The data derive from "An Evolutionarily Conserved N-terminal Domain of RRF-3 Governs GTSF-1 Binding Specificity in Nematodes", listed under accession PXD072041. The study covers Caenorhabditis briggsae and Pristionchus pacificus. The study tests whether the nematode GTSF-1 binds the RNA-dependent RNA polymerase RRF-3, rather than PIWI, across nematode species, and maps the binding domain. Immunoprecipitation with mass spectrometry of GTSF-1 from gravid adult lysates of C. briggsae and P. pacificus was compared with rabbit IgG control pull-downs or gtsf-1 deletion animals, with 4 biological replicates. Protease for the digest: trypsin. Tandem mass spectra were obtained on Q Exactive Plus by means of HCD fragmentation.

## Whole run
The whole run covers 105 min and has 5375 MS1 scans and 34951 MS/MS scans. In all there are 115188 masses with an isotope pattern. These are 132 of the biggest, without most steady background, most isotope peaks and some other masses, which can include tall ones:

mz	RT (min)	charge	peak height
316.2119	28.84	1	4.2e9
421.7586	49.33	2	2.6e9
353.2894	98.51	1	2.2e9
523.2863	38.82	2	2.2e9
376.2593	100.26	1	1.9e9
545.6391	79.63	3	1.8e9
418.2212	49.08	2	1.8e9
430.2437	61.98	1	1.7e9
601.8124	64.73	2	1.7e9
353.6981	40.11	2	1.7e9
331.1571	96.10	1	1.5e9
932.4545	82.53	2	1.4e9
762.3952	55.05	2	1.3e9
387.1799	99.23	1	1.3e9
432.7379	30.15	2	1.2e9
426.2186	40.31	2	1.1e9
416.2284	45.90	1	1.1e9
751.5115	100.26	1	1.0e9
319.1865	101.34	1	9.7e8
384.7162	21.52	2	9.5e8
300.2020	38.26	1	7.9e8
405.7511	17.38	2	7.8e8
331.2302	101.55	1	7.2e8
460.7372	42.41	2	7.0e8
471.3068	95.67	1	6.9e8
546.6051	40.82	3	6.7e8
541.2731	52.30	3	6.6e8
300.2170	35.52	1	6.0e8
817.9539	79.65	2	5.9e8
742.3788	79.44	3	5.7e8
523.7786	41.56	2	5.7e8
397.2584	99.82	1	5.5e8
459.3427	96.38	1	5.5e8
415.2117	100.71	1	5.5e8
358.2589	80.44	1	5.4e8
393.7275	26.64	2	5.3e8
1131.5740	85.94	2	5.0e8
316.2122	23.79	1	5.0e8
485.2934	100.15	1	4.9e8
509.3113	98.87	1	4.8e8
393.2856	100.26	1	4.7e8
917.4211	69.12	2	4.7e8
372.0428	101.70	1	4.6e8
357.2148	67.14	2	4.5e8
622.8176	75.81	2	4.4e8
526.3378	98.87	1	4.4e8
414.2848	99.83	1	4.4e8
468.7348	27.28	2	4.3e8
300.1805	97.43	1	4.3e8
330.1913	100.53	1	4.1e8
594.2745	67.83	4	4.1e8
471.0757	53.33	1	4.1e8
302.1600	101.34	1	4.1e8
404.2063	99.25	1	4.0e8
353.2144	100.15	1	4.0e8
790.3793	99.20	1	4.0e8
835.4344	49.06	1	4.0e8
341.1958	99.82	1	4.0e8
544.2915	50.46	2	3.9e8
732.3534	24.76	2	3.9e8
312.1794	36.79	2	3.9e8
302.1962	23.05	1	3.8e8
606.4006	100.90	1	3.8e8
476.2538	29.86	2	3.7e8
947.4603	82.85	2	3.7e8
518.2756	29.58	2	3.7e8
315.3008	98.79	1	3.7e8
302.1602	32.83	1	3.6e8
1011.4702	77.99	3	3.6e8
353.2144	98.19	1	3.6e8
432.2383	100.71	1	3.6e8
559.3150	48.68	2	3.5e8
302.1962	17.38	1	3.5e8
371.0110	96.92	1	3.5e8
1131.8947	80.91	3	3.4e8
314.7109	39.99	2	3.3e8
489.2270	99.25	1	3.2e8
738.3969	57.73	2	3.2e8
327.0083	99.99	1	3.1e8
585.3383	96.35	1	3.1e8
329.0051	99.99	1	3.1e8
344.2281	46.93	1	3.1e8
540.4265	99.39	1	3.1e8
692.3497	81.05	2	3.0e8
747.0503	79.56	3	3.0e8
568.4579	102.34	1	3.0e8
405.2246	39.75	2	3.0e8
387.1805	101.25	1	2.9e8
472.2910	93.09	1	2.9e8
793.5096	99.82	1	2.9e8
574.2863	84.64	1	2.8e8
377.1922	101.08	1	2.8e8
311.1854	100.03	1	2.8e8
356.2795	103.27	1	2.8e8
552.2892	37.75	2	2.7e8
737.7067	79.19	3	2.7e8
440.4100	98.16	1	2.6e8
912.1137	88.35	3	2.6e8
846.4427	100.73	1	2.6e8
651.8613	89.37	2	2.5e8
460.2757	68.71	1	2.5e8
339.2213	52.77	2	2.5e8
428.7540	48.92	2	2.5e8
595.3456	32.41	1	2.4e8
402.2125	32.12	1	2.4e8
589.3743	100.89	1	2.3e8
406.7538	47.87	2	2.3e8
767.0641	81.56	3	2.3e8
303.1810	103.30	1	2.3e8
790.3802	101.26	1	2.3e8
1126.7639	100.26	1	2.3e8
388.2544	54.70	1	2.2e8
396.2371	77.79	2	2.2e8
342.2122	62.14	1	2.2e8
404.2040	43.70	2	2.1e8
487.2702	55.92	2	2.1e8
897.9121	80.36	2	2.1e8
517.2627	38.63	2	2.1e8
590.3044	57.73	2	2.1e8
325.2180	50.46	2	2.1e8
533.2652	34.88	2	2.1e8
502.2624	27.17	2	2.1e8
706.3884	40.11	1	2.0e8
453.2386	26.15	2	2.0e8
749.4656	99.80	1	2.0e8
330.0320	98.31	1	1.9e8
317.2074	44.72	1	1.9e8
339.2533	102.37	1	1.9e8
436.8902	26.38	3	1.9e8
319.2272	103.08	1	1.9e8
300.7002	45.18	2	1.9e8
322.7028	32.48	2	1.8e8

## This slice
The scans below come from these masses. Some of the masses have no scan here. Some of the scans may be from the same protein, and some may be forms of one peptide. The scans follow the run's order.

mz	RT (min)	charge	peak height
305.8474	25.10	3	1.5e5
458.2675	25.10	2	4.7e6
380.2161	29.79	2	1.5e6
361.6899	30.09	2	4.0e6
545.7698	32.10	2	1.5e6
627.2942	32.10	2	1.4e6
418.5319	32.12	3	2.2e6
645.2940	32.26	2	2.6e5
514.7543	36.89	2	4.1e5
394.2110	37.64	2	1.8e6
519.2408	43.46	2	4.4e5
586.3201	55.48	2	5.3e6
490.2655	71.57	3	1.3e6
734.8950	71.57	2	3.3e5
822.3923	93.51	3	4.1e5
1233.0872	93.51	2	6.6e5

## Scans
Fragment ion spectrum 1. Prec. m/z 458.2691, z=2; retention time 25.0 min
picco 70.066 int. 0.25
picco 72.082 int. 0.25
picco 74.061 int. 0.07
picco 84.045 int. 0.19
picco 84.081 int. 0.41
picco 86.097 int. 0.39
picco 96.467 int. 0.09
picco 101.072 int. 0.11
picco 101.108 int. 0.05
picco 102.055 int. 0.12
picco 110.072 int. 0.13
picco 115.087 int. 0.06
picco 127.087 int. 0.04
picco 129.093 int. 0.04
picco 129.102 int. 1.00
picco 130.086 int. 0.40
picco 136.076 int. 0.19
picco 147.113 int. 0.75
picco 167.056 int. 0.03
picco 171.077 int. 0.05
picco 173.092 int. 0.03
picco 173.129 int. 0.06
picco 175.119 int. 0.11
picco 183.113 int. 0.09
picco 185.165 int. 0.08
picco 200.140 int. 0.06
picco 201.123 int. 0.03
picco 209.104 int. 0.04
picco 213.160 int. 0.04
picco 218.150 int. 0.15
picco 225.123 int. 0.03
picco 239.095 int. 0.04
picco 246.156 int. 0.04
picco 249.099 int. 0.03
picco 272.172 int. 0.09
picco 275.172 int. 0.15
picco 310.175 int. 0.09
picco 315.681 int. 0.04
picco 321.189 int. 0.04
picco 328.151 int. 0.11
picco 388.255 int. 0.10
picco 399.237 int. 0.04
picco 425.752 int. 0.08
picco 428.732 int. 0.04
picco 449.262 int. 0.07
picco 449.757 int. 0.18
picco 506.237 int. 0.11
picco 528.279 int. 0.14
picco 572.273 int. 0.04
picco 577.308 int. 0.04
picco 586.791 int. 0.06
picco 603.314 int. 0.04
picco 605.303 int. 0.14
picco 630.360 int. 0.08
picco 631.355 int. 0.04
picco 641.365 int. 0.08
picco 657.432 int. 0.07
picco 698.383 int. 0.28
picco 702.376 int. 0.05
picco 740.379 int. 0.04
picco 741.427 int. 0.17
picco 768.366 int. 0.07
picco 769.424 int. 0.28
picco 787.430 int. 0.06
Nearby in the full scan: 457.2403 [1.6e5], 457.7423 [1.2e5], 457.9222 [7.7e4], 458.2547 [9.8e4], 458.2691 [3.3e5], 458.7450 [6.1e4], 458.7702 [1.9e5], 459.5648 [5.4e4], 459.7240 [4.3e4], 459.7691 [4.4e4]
Labelled peaks:
ion	m/z
y1 +K	147.11
y2 +A	218.15
y3 +G	275.17
y4 +L	388.26
b3 +RLE	399.24
b4 +E	528.28
b5 +L	641.37
b5^2	321.19
b6 +G	698.38
b7 +A	769.42
y1-H2O	129.10
y1-NH3	130.09
y2-H2O	200.14
y2-NH3	201.12
y7-H2O	741.43
precursor-H2O^2	449.26
precursor-NH3^2	449.76
immonium E-H2O	84.05
immonium K-NH3	84.08
immonium L/I	86.10
immonium K	101.11
immonium E	102.06
Sequence: RLEELGAK - 95%
Source protein: NADPH--cytochrome P450 reductase (WBGene00205847, A0A2A6BPH5, Pristionchus pacificus)

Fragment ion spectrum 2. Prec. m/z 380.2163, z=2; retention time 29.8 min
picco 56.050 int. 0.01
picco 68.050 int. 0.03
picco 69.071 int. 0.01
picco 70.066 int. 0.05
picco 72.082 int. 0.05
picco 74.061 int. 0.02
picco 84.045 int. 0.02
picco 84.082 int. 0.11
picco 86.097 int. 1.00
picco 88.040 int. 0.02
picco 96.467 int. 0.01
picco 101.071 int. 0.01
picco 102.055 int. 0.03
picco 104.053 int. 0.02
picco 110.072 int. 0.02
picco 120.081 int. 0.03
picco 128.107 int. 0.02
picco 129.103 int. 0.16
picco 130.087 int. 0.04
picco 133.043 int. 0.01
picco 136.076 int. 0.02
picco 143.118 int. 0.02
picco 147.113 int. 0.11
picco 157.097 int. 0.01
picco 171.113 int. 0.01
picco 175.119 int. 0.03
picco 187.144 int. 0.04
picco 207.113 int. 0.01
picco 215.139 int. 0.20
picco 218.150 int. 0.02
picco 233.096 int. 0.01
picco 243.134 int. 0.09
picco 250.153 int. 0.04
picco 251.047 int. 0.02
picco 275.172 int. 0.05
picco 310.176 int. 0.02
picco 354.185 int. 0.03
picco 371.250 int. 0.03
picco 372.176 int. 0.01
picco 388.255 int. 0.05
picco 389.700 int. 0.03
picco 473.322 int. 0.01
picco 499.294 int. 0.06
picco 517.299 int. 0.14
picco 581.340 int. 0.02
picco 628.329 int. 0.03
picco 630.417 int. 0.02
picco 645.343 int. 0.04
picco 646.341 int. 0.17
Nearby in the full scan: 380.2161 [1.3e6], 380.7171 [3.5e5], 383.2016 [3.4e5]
Against scan 1, this peptide measures about 156.11 Da lighter. Recurring here: scan 1's y1, y2, y3 and y4. Moved by the same mass: that scan's b3 to 243.13 (b2 here), b4 to 372.18 (b3 here).
Labelled peaks:
ion	m/z
y1 +K	147.11
y2 +A	218.15
y3 +G	275.17
y4 +L	388.26
y5 +E	517.30
y6 +E	646.34
b2 +LE	243.13
b3 +E	372.18
y1-H2O	129.10
y1-NH3	130.09
y6-H2O	628.33
a2	215.14
int(LG-CO)	143.12
int(LG)	171.11
immonium E-H2O	84.05
immonium K-NH3	84.08
immonium L/I	86.10
immonium E	102.06
Sequence: LEELGAK - 99%
Source protein: NADPH--cytochrome P450 reductase (WBGene00205847, A0A2A6BPH5, Pristionchus pacificus)

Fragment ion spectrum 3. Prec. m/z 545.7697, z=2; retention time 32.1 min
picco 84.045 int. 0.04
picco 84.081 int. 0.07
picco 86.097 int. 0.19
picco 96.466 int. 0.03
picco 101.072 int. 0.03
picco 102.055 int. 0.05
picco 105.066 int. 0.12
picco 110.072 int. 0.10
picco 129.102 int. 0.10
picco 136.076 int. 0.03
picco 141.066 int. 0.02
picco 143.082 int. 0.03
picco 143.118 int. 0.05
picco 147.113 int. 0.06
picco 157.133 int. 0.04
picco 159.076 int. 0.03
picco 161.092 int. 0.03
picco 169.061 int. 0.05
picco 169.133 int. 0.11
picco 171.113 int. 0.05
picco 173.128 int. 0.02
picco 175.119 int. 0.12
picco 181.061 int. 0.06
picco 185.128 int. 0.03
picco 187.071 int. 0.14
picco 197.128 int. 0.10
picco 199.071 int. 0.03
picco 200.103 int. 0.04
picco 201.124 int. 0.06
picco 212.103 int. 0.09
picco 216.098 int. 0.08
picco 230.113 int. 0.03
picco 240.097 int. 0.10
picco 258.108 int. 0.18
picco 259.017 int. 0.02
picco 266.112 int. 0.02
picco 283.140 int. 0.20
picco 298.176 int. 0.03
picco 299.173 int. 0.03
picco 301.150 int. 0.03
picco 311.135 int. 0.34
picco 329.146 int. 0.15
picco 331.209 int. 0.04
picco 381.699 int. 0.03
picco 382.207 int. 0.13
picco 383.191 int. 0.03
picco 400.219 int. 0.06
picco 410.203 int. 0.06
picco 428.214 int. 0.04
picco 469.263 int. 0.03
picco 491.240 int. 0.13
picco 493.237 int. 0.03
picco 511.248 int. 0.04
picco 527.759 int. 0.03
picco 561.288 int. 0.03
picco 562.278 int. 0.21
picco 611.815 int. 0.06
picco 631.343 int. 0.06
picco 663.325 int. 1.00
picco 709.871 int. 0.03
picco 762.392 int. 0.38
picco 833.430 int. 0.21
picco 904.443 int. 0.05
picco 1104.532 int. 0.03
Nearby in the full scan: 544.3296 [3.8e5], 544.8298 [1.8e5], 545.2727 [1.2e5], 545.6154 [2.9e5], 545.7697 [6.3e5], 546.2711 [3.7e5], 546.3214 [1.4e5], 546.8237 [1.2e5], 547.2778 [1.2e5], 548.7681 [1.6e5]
Labelled peaks:
ion	m/z
y1 +R	175.12
y3 +GV	331.21
y4 +C[+57.0215]	491.24
y5 +A	562.28
y6 +T	663.33
y7 +V	762.39
y7^2	381.70
y8 +A	833.43
b2 +EG	187.07
b3 +A	258.11
b4 +A	329.15
b5 +V	428.21
b2-H2O	169.06
b3-H2O	240.10
b4-H2O	311.14
b5-H2O	410.20
b6-H2O	511.25
a1	102.06
a2	159.08
a3	230.11
a4	301.15
a5	400.22
int(AA)	143.08
int(AV-CO)	143.12
int(AV)	171.11
int(VT-CO)	173.13
int(GAA)	200.10
int(VT)	201.12
int(GAAV)	299.17
immonium E-H2O	84.05
Sequence: EGAAVTAC[+57.0215]GVR - 99%
Source protein: Uncharacterized protein (WBGene00271960, A0A2A6B994, Pristionchus pacificus)

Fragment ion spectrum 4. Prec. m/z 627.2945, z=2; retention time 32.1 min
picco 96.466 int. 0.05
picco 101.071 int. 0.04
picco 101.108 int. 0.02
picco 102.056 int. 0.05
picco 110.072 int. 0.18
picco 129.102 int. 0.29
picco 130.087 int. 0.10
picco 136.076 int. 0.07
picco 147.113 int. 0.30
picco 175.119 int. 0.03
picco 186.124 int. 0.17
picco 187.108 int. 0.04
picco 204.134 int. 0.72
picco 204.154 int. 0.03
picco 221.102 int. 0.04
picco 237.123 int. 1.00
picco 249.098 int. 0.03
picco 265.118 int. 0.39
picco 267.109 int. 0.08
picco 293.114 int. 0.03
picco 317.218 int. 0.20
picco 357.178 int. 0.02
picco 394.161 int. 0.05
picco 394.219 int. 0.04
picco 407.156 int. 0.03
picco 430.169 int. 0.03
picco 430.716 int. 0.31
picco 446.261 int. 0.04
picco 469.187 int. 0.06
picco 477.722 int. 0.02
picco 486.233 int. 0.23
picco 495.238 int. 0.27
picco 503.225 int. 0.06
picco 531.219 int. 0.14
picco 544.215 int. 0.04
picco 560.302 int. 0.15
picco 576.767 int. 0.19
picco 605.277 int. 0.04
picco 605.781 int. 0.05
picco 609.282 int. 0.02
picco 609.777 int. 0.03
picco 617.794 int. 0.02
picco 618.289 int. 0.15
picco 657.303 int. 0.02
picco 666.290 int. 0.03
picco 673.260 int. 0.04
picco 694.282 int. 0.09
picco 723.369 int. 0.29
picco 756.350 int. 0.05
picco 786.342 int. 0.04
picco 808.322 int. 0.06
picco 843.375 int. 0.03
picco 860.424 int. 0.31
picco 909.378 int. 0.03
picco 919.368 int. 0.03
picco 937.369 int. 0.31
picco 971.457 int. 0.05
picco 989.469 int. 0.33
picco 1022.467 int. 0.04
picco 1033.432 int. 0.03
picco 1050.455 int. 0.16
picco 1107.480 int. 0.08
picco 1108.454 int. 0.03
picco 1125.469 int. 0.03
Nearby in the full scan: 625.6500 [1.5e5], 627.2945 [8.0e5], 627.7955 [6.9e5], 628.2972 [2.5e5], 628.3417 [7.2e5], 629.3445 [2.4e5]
Labelled peaks:
ion	m/z
y1 +K	147.11
y2 +G	204.13
y3 +I	317.22
y4 +E	446.26
y5 +N	560.30
y6 +Y	723.37
y7 +H	860.42
y7^2	430.72
y8 +E	989.47
y8^2	495.24
y9^2 +Y	576.77
b2 +TY	265.12
b3 +E	394.16
b4 +H	531.22
b5 +Y	694.28
b6 +N	808.32
b7 +E	937.37
b7^2	469.19
b8 +I	1050.46
b9 +G	1107.48
y1-H2O	129.10
y1-NH3	130.09
y2-H2O	186.12
y2-NH3	187.11
y8-H2O	971.46
y8-H2O^2	486.23
b8-NH3	1033.43
a2	237.12
a4	503.23
a5	666.29
a7	909.38
precursor-H2O^2	618.29
int(EH-H2O)	249.10
int(EH)	267.11
int(YE)	293.11
int(NEI)	357.18
int(YNE)	407.16
int(YEH)	430.17
int(EHYN)	544.22
immonium K	101.11
immonium E	102.06
immonium H	110.07
immonium Y	136.08
Sequence: TYEHYNEIGK - 99%
Source protein: NADPH--cytochrome P450 reductase (WBGene00205847, A0A2A6BPH5, Pristionchus pacificus)

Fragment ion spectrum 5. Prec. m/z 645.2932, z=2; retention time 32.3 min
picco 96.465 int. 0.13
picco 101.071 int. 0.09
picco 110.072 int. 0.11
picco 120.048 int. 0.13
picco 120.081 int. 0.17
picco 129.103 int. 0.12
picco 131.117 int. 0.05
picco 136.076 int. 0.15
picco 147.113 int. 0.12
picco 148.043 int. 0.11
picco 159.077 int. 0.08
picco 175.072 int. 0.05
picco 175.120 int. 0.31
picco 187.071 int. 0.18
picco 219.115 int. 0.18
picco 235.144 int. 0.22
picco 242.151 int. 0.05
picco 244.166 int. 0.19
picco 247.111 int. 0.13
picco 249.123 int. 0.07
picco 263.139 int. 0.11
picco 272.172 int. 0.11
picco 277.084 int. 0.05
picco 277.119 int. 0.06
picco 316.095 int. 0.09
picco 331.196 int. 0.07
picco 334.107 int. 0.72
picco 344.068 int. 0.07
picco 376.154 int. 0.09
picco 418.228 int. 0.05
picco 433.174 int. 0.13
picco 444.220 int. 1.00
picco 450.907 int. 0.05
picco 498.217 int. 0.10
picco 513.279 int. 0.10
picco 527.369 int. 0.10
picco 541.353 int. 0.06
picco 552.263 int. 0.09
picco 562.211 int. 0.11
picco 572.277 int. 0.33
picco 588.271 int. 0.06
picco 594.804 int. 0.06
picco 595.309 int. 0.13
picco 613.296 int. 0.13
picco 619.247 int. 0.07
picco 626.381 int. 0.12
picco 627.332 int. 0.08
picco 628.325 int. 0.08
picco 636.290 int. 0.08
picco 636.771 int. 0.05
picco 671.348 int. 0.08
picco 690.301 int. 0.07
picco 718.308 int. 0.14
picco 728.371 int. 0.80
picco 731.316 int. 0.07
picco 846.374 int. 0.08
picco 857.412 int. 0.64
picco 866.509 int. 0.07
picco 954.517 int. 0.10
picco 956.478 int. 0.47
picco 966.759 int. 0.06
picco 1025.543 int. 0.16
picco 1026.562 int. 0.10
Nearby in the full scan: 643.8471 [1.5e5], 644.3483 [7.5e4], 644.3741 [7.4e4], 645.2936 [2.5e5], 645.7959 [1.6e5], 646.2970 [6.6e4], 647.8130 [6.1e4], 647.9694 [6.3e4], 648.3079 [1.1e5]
Labelled peaks:
ion	m/z
y1 +R	175.12
y4 +PGD	444.22
y5 +Q	572.28
y6 +V	671.35
y7 +G	728.37
y8 +E	857.41
y9 +V	956.48
y10^2 +M[+15.9949]	552.26
b2 +GE	187.07
b3 +M[+15.9949]	334.11
b4 +V	433.17
b5 +E	562.21
b6 +G	619.25
b7 +V	718.31
b8 +Q	846.37
b3-H2O	316.10
b5-CH4SO	498.22
a2	159.08
precursor-CH4SO^2	613.30
precursor-H2O^2	636.29
precursor-NH3^2	636.77
int(M[+15.9949]V-CO)	219.12
int(M[+15.9949]V)	247.11
int(EM[+15.9949])	277.08
int(EM[+15.9949]V)	376.15
immonium Q	101.07
Sequence: GEM[+15.9949]VEGVQPGDR - 99%
Source protein: DNA replication licensing factor MCM6 (WBGene00108066, A0A2A6CZ35, Pristionchus pacificus)

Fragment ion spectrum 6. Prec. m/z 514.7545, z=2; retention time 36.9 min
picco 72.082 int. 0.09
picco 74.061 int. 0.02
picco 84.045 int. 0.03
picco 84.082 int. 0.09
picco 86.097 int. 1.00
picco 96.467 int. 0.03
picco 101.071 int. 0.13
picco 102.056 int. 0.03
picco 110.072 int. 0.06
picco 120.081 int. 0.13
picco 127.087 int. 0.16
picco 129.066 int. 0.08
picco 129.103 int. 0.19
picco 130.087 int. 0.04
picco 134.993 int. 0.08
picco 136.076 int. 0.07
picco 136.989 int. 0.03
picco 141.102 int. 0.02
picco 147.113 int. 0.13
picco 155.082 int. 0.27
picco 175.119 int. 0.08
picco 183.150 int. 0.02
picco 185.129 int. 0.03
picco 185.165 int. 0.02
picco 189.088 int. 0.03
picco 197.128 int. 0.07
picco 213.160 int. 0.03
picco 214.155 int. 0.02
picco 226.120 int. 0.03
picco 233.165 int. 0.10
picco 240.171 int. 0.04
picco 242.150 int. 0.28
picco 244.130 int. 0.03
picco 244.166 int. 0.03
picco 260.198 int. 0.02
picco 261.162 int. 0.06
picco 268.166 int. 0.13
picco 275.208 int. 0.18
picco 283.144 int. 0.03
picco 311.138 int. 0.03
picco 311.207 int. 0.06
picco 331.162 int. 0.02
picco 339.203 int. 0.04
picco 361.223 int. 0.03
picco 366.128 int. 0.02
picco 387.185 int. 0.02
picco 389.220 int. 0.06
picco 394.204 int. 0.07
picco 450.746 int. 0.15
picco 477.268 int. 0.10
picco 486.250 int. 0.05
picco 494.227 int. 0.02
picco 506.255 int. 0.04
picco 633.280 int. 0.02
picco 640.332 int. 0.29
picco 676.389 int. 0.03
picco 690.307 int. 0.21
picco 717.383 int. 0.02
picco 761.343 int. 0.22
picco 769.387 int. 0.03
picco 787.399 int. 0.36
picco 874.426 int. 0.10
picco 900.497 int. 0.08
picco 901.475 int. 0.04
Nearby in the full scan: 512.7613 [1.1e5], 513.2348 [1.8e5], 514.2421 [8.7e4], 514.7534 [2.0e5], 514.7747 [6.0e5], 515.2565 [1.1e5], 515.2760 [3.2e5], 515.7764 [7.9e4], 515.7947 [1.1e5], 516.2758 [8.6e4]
Labelled peaks:
ion	m/z
y1 +R	175.12
y5	633.28
y6 +G	690.31
y7 +A	761.34
y8 +L	874.43
b2 +GP	155.08
b3 +L	268.17
b4 +A	339.20
a2	127.09
a3	240.17
a4	311.21
int(LA)	185.13
immonium V	72.08
immonium E-H2O	84.05
immonium L/I	86.10
immonium E	102.06
Sequence: GPLAGEDVDR - 99%
Source protein: Uncharacterized protein (WBGene00101928, A0A2A6C7X3, Pristionchus pacificus)
Probably co-isolated: GALFYSDKK, charge 2, m/z 514.77; its peaks: b2 129.07, y1 147.11, b3 242.15, y2 275.21, b4 389.22, y4 477.27, y5 640.33, y6 787.40

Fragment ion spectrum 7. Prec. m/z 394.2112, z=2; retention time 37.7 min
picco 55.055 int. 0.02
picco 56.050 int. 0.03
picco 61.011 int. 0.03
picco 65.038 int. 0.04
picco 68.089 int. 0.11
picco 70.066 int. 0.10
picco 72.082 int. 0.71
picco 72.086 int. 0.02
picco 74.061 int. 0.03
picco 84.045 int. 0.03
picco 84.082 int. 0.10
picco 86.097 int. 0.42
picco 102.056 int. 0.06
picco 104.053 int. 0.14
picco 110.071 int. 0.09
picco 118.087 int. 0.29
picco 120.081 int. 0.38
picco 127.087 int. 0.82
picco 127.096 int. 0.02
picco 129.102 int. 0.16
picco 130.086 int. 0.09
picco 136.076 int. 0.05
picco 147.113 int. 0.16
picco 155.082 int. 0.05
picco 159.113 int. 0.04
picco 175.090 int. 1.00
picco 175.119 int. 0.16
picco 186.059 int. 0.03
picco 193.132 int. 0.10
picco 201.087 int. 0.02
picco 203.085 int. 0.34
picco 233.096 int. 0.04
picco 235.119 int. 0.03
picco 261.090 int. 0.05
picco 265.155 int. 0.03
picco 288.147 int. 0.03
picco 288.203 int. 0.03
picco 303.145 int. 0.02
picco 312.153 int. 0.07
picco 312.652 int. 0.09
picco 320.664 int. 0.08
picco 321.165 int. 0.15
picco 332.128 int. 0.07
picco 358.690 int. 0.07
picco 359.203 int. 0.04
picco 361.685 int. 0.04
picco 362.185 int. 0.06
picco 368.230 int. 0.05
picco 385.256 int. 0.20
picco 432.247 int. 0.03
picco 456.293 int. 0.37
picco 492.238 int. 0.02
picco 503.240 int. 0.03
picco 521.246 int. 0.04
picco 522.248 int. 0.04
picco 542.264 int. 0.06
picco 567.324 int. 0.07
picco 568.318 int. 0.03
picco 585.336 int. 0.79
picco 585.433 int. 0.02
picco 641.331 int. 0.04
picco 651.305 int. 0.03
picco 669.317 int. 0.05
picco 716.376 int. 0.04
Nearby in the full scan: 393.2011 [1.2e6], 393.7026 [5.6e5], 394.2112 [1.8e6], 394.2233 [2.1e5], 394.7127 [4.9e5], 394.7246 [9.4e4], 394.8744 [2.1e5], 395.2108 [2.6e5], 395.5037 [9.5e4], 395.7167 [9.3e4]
Labelled peaks: no assignments
Sequence: no reliable match

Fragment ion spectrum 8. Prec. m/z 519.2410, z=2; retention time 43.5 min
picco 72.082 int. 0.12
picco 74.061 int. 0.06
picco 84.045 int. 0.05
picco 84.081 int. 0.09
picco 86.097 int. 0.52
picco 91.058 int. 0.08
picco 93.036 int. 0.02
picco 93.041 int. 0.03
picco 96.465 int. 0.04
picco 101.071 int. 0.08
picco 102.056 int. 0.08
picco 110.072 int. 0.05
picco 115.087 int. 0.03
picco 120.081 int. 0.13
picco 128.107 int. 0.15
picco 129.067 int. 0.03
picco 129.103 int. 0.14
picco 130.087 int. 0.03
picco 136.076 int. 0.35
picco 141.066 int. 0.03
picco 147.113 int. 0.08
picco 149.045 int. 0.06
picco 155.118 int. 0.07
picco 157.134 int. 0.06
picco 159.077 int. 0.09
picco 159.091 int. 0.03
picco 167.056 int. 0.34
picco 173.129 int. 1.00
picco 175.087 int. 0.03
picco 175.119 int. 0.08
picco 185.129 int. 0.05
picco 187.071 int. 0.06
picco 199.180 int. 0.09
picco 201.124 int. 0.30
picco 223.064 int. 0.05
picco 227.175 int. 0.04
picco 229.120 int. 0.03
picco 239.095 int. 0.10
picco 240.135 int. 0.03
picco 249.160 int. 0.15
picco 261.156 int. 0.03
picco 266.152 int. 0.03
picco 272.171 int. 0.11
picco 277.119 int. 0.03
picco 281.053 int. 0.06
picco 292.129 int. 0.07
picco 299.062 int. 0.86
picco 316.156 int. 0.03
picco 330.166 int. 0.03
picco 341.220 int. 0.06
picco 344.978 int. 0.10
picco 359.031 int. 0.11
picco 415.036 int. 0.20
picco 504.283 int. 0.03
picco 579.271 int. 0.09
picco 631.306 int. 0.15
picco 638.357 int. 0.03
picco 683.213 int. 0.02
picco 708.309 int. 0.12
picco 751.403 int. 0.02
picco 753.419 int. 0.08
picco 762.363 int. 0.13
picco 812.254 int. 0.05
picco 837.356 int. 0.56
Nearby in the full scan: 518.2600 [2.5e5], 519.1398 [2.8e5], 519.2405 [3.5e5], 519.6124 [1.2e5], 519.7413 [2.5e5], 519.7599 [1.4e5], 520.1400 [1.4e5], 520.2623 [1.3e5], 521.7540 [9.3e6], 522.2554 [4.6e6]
Labelled peaks:
ion	m/z
y1 +R	175.12
y2 +P	272.17
y4 +FC[+57.0215]	579.27
y5 +E	708.31
y6 +E	837.36
b2 +TV	201.12
b3 +E	330.17
a1	74.06
a2	173.13
immonium V	72.08
immonium E-H2O	84.05
immonium E	102.06
immonium F	120.08
Sequence: TVEEFC[+57.0215]PR - 98%
Source protein: DNA replication licensing factor MCM6 (WBGene00108066, A0A2A6CZ35, Pristionchus pacificus)

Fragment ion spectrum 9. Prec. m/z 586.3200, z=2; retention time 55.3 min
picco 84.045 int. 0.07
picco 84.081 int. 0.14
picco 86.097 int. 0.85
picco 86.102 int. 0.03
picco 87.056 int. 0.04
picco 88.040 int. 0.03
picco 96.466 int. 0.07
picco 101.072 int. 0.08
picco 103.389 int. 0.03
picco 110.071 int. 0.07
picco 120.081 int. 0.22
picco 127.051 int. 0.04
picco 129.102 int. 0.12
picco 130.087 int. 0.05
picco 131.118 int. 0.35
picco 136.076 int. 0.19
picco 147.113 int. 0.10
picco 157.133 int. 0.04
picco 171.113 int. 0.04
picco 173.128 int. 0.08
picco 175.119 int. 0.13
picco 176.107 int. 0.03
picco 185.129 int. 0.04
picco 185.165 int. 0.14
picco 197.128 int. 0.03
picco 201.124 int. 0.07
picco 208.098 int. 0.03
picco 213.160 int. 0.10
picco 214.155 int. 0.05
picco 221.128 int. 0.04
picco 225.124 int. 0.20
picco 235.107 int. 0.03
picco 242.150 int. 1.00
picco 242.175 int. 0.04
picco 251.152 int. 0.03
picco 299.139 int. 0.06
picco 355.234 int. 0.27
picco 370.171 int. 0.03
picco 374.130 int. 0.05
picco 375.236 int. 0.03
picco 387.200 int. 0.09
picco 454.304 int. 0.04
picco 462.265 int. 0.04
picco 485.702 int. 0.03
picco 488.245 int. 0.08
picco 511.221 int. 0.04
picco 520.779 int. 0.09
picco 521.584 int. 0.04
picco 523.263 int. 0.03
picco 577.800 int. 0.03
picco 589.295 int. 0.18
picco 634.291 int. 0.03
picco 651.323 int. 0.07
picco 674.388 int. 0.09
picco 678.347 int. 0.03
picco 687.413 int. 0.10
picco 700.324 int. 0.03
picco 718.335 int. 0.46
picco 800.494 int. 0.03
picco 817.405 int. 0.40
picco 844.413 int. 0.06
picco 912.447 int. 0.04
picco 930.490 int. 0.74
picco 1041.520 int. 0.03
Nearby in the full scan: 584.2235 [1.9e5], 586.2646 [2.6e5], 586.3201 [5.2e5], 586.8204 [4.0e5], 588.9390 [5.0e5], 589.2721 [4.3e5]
Labelled peaks:
ion	m/z
y1 +R	175.12
y3 +PD	387.20
y4 +T	488.25
y5 +T	589.30
y6 +E	718.34
y7 +V	817.41
y8 +L	930.49
b2 +LQ	242.15
b3 +L	355.23
b4 +V	454.30
y3-NH3	370.17
y6-H2O	700.32
y9-NH3	1041.52
b2-NH3	225.12
a2	214.16
int(LV-CO)	185.17
int(LV)	213.16
immonium E-H2O	84.05
immonium L/I	86.10
immonium D	88.04
immonium Q	101.07
Sequence: LQLVETTPDR - 99%
Source protein: NADPH--cytochrome P450 reductase (WBGene00205847, A0A2A6BPH5, Pristionchus pacificus)

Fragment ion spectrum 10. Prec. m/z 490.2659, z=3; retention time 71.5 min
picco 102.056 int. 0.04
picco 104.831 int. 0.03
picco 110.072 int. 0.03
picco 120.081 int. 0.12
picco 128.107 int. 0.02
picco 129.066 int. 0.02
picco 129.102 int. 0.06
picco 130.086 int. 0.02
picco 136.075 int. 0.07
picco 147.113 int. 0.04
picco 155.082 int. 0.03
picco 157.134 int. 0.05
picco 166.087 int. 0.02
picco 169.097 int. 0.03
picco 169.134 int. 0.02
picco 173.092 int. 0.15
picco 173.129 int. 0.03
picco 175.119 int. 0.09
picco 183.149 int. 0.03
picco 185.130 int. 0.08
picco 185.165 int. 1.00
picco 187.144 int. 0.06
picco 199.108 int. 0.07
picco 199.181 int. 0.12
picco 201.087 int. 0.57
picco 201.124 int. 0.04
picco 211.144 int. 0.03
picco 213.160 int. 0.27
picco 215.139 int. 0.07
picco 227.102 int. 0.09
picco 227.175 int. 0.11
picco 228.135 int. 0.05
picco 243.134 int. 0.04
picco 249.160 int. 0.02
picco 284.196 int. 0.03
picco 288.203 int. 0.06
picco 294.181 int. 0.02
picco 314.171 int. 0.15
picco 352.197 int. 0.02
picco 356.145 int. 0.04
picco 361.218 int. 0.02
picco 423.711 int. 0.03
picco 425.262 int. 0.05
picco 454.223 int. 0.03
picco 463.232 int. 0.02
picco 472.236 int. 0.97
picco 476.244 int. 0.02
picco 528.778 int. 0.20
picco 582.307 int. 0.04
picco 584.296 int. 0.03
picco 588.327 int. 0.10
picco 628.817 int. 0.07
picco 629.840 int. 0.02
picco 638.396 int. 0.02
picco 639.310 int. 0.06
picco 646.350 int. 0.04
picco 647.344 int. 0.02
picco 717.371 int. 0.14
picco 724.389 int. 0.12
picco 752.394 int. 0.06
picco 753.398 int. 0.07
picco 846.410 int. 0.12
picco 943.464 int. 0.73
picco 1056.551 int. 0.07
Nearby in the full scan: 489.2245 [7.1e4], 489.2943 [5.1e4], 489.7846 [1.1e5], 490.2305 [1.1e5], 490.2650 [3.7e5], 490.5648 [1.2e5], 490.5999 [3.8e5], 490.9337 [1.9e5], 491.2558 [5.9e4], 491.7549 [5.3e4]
Labelled peaks:
ion	m/z
y1 +R	175.12
y2 +L	288.20
y3 +H	425.26
y4 +Y	588.33
y5 +E	717.37
y6 +E	846.41
y6^2	423.71
y7 +P	943.46
y7^2	472.24
y8 +L	1056.55
y8^2	528.78
y10^2 +AE	628.82
b2 +VI	213.16
b3 +A	284.20
y7-H2O^2	463.23
y9-H2O^2	584.30
a2	185.17
int(IA-CO)	157.13
int(AE-CO)	173.09
int(LP-CO)	183.15
int(IA)	185.13
int(PE-CO)	199.11
int(AE)	201.09
int(LP)	211.14
int(EL-CO)	215.14
int(PE)	227.10
int(EL)	243.13
int(IAE)	314.17
int(PEE)	356.15
immonium E	102.06
immonium H	110.07
immonium Y	136.08
Sequence: VIAELPEEYHLR - 99%
Source protein: Uncharacterized protein (WBGene00271960, A0A2A6B994, Pristionchus pacificus)

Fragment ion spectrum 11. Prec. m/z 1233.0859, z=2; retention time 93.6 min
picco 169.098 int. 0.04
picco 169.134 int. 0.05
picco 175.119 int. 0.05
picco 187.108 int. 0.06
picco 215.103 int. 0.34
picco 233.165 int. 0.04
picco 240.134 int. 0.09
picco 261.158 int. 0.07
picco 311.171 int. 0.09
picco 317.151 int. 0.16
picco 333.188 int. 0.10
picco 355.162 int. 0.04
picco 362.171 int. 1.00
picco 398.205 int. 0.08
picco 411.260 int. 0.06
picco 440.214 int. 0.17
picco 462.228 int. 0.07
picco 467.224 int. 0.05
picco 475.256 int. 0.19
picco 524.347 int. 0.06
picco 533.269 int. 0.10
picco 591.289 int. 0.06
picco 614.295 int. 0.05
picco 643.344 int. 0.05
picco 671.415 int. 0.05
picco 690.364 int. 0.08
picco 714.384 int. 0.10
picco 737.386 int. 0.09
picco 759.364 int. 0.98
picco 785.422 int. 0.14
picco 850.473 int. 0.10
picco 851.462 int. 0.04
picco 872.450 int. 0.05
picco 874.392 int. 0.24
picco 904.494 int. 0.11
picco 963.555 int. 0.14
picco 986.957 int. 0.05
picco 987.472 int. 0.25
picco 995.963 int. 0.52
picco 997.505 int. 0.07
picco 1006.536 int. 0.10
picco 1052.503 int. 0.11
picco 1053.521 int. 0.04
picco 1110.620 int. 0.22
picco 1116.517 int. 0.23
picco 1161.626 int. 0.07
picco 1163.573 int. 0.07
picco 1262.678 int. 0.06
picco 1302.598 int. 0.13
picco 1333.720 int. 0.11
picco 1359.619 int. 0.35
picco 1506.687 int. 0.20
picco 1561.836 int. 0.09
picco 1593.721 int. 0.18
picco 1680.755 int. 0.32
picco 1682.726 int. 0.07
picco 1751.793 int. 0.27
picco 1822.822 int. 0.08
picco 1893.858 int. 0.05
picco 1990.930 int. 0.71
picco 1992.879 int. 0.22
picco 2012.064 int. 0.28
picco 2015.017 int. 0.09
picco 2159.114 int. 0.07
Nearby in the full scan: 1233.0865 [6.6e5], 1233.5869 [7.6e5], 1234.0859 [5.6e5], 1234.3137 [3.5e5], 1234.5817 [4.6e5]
Labelled peaks:
ion	m/z
y1 +R	175.12
y3 +SA	333.19
y4 +E	462.23
y5 +A	533.27
y7 +PE	759.36
y8 +D	874.39
y9 +L	987.47
y10 +E	1116.52
y11 +W	1302.60
y12 +G	1359.62
y13 +F	1506.69
y14 +S	1593.72
y15 +S	1680.76
y16 +A	1751.79
y17 +A	1822.82
y18 +A	1893.86
y19 +P	1990.93
y19^2	995.96
y20^2 +L	1052.50
b2 +DV	215.10
b3 +F	362.17
b4 +L	475.26
b6 +PA	643.34
b7 +A	714.38
b8 +A	785.42
b9 +S	872.45
b12 +SFG	1163.57
y19-H2O^2	986.96
a2	187.11
int(PA)	169.10
int(FL-CO)	233.17
int(PAA)	240.13
int(FL)	261.16
int(PAAA)	311.17
int(PAAAS)	398.21
Sequence: DVFLPAAASSFGWELDPEAESAR - 99%
Source protein: NADPH--cytochrome P450 reductase (WBGene00205847, A0A2A6BPH5, Pristionchus pacificus)

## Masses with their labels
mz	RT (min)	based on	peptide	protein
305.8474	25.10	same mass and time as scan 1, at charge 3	RLEELGAK	NADPH--cytochrome P450 reductase (A0A2A6BPH5)
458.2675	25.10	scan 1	RLEELGAK	NADPH--cytochrome P450 reductase (A0A2A6BPH5)
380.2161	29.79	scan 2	LEELGAK	NADPH--cytochrome P450 reductase (A0A2A6BPH5)
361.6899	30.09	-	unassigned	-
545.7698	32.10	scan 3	EGAAVTAC[+57.0215]GVR	Uncharacterized protein (A0A2A6B994)
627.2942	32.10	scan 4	TYEHYNEIGK	NADPH--cytochrome P450 reductase (A0A2A6BPH5)
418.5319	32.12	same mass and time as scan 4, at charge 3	TYEHYNEIGK	NADPH--cytochrome P450 reductase (A0A2A6BPH5)
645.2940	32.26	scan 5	GEM[+15.9949]VEGVQPGDR	DNA replication licensing factor MCM6 (A0A2A6CZ35)
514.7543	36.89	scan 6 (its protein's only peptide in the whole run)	GPLAGEDVDR	Uncharacterized protein (A0A2A6C7X3) (rests on one peptide)
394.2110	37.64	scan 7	unassigned	-
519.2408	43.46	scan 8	TVEEFC[+57.0215]PR	DNA replication licensing factor MCM6 (A0A2A6CZ35)
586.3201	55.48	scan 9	LQLVETTPDR	NADPH--cytochrome P450 reductase (A0A2A6BPH5)
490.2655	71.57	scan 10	VIAELPEEYHLR	Uncharacterized protein (A0A2A6B994)
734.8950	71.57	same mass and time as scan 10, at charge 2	VIAELPEEYHLR	Uncharacterized protein (A0A2A6B994)
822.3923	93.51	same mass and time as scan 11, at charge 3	DVFLPAAASSFGWELDPEAESAR	NADPH--cytochrome P450 reductase (A0A2A6BPH5)
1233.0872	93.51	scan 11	DVFLPAAASSFGWELDPEAESAR	NADPH--cytochrome P450 reductase (A0A2A6BPH5)

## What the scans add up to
- Scans 1, 2, 4, 9 and 11: 5 peptides of NADPH--cytochrome P450 reductase (WBGene00205847, A0A2A6BPH5, Pristionchus pacificus). These scans cover residues 173-182, 187-194, 217-239 and 243-252 of its 665 residues.
- Scans 3 and 10: 2 peptides of Uncharacterized protein (WBGene00271960, A0A2A6B994, Pristionchus pacificus). These scans cover residues 62-72 and 156-167 of its 204 residues.
- Scans 5 and 8: 2 peptides of DNA replication licensing factor MCM6 (WBGene00108066, A0A2A6CZ35, Pristionchus pacificus). These scans cover residues 335-346 and 514-521 of its 907 residues.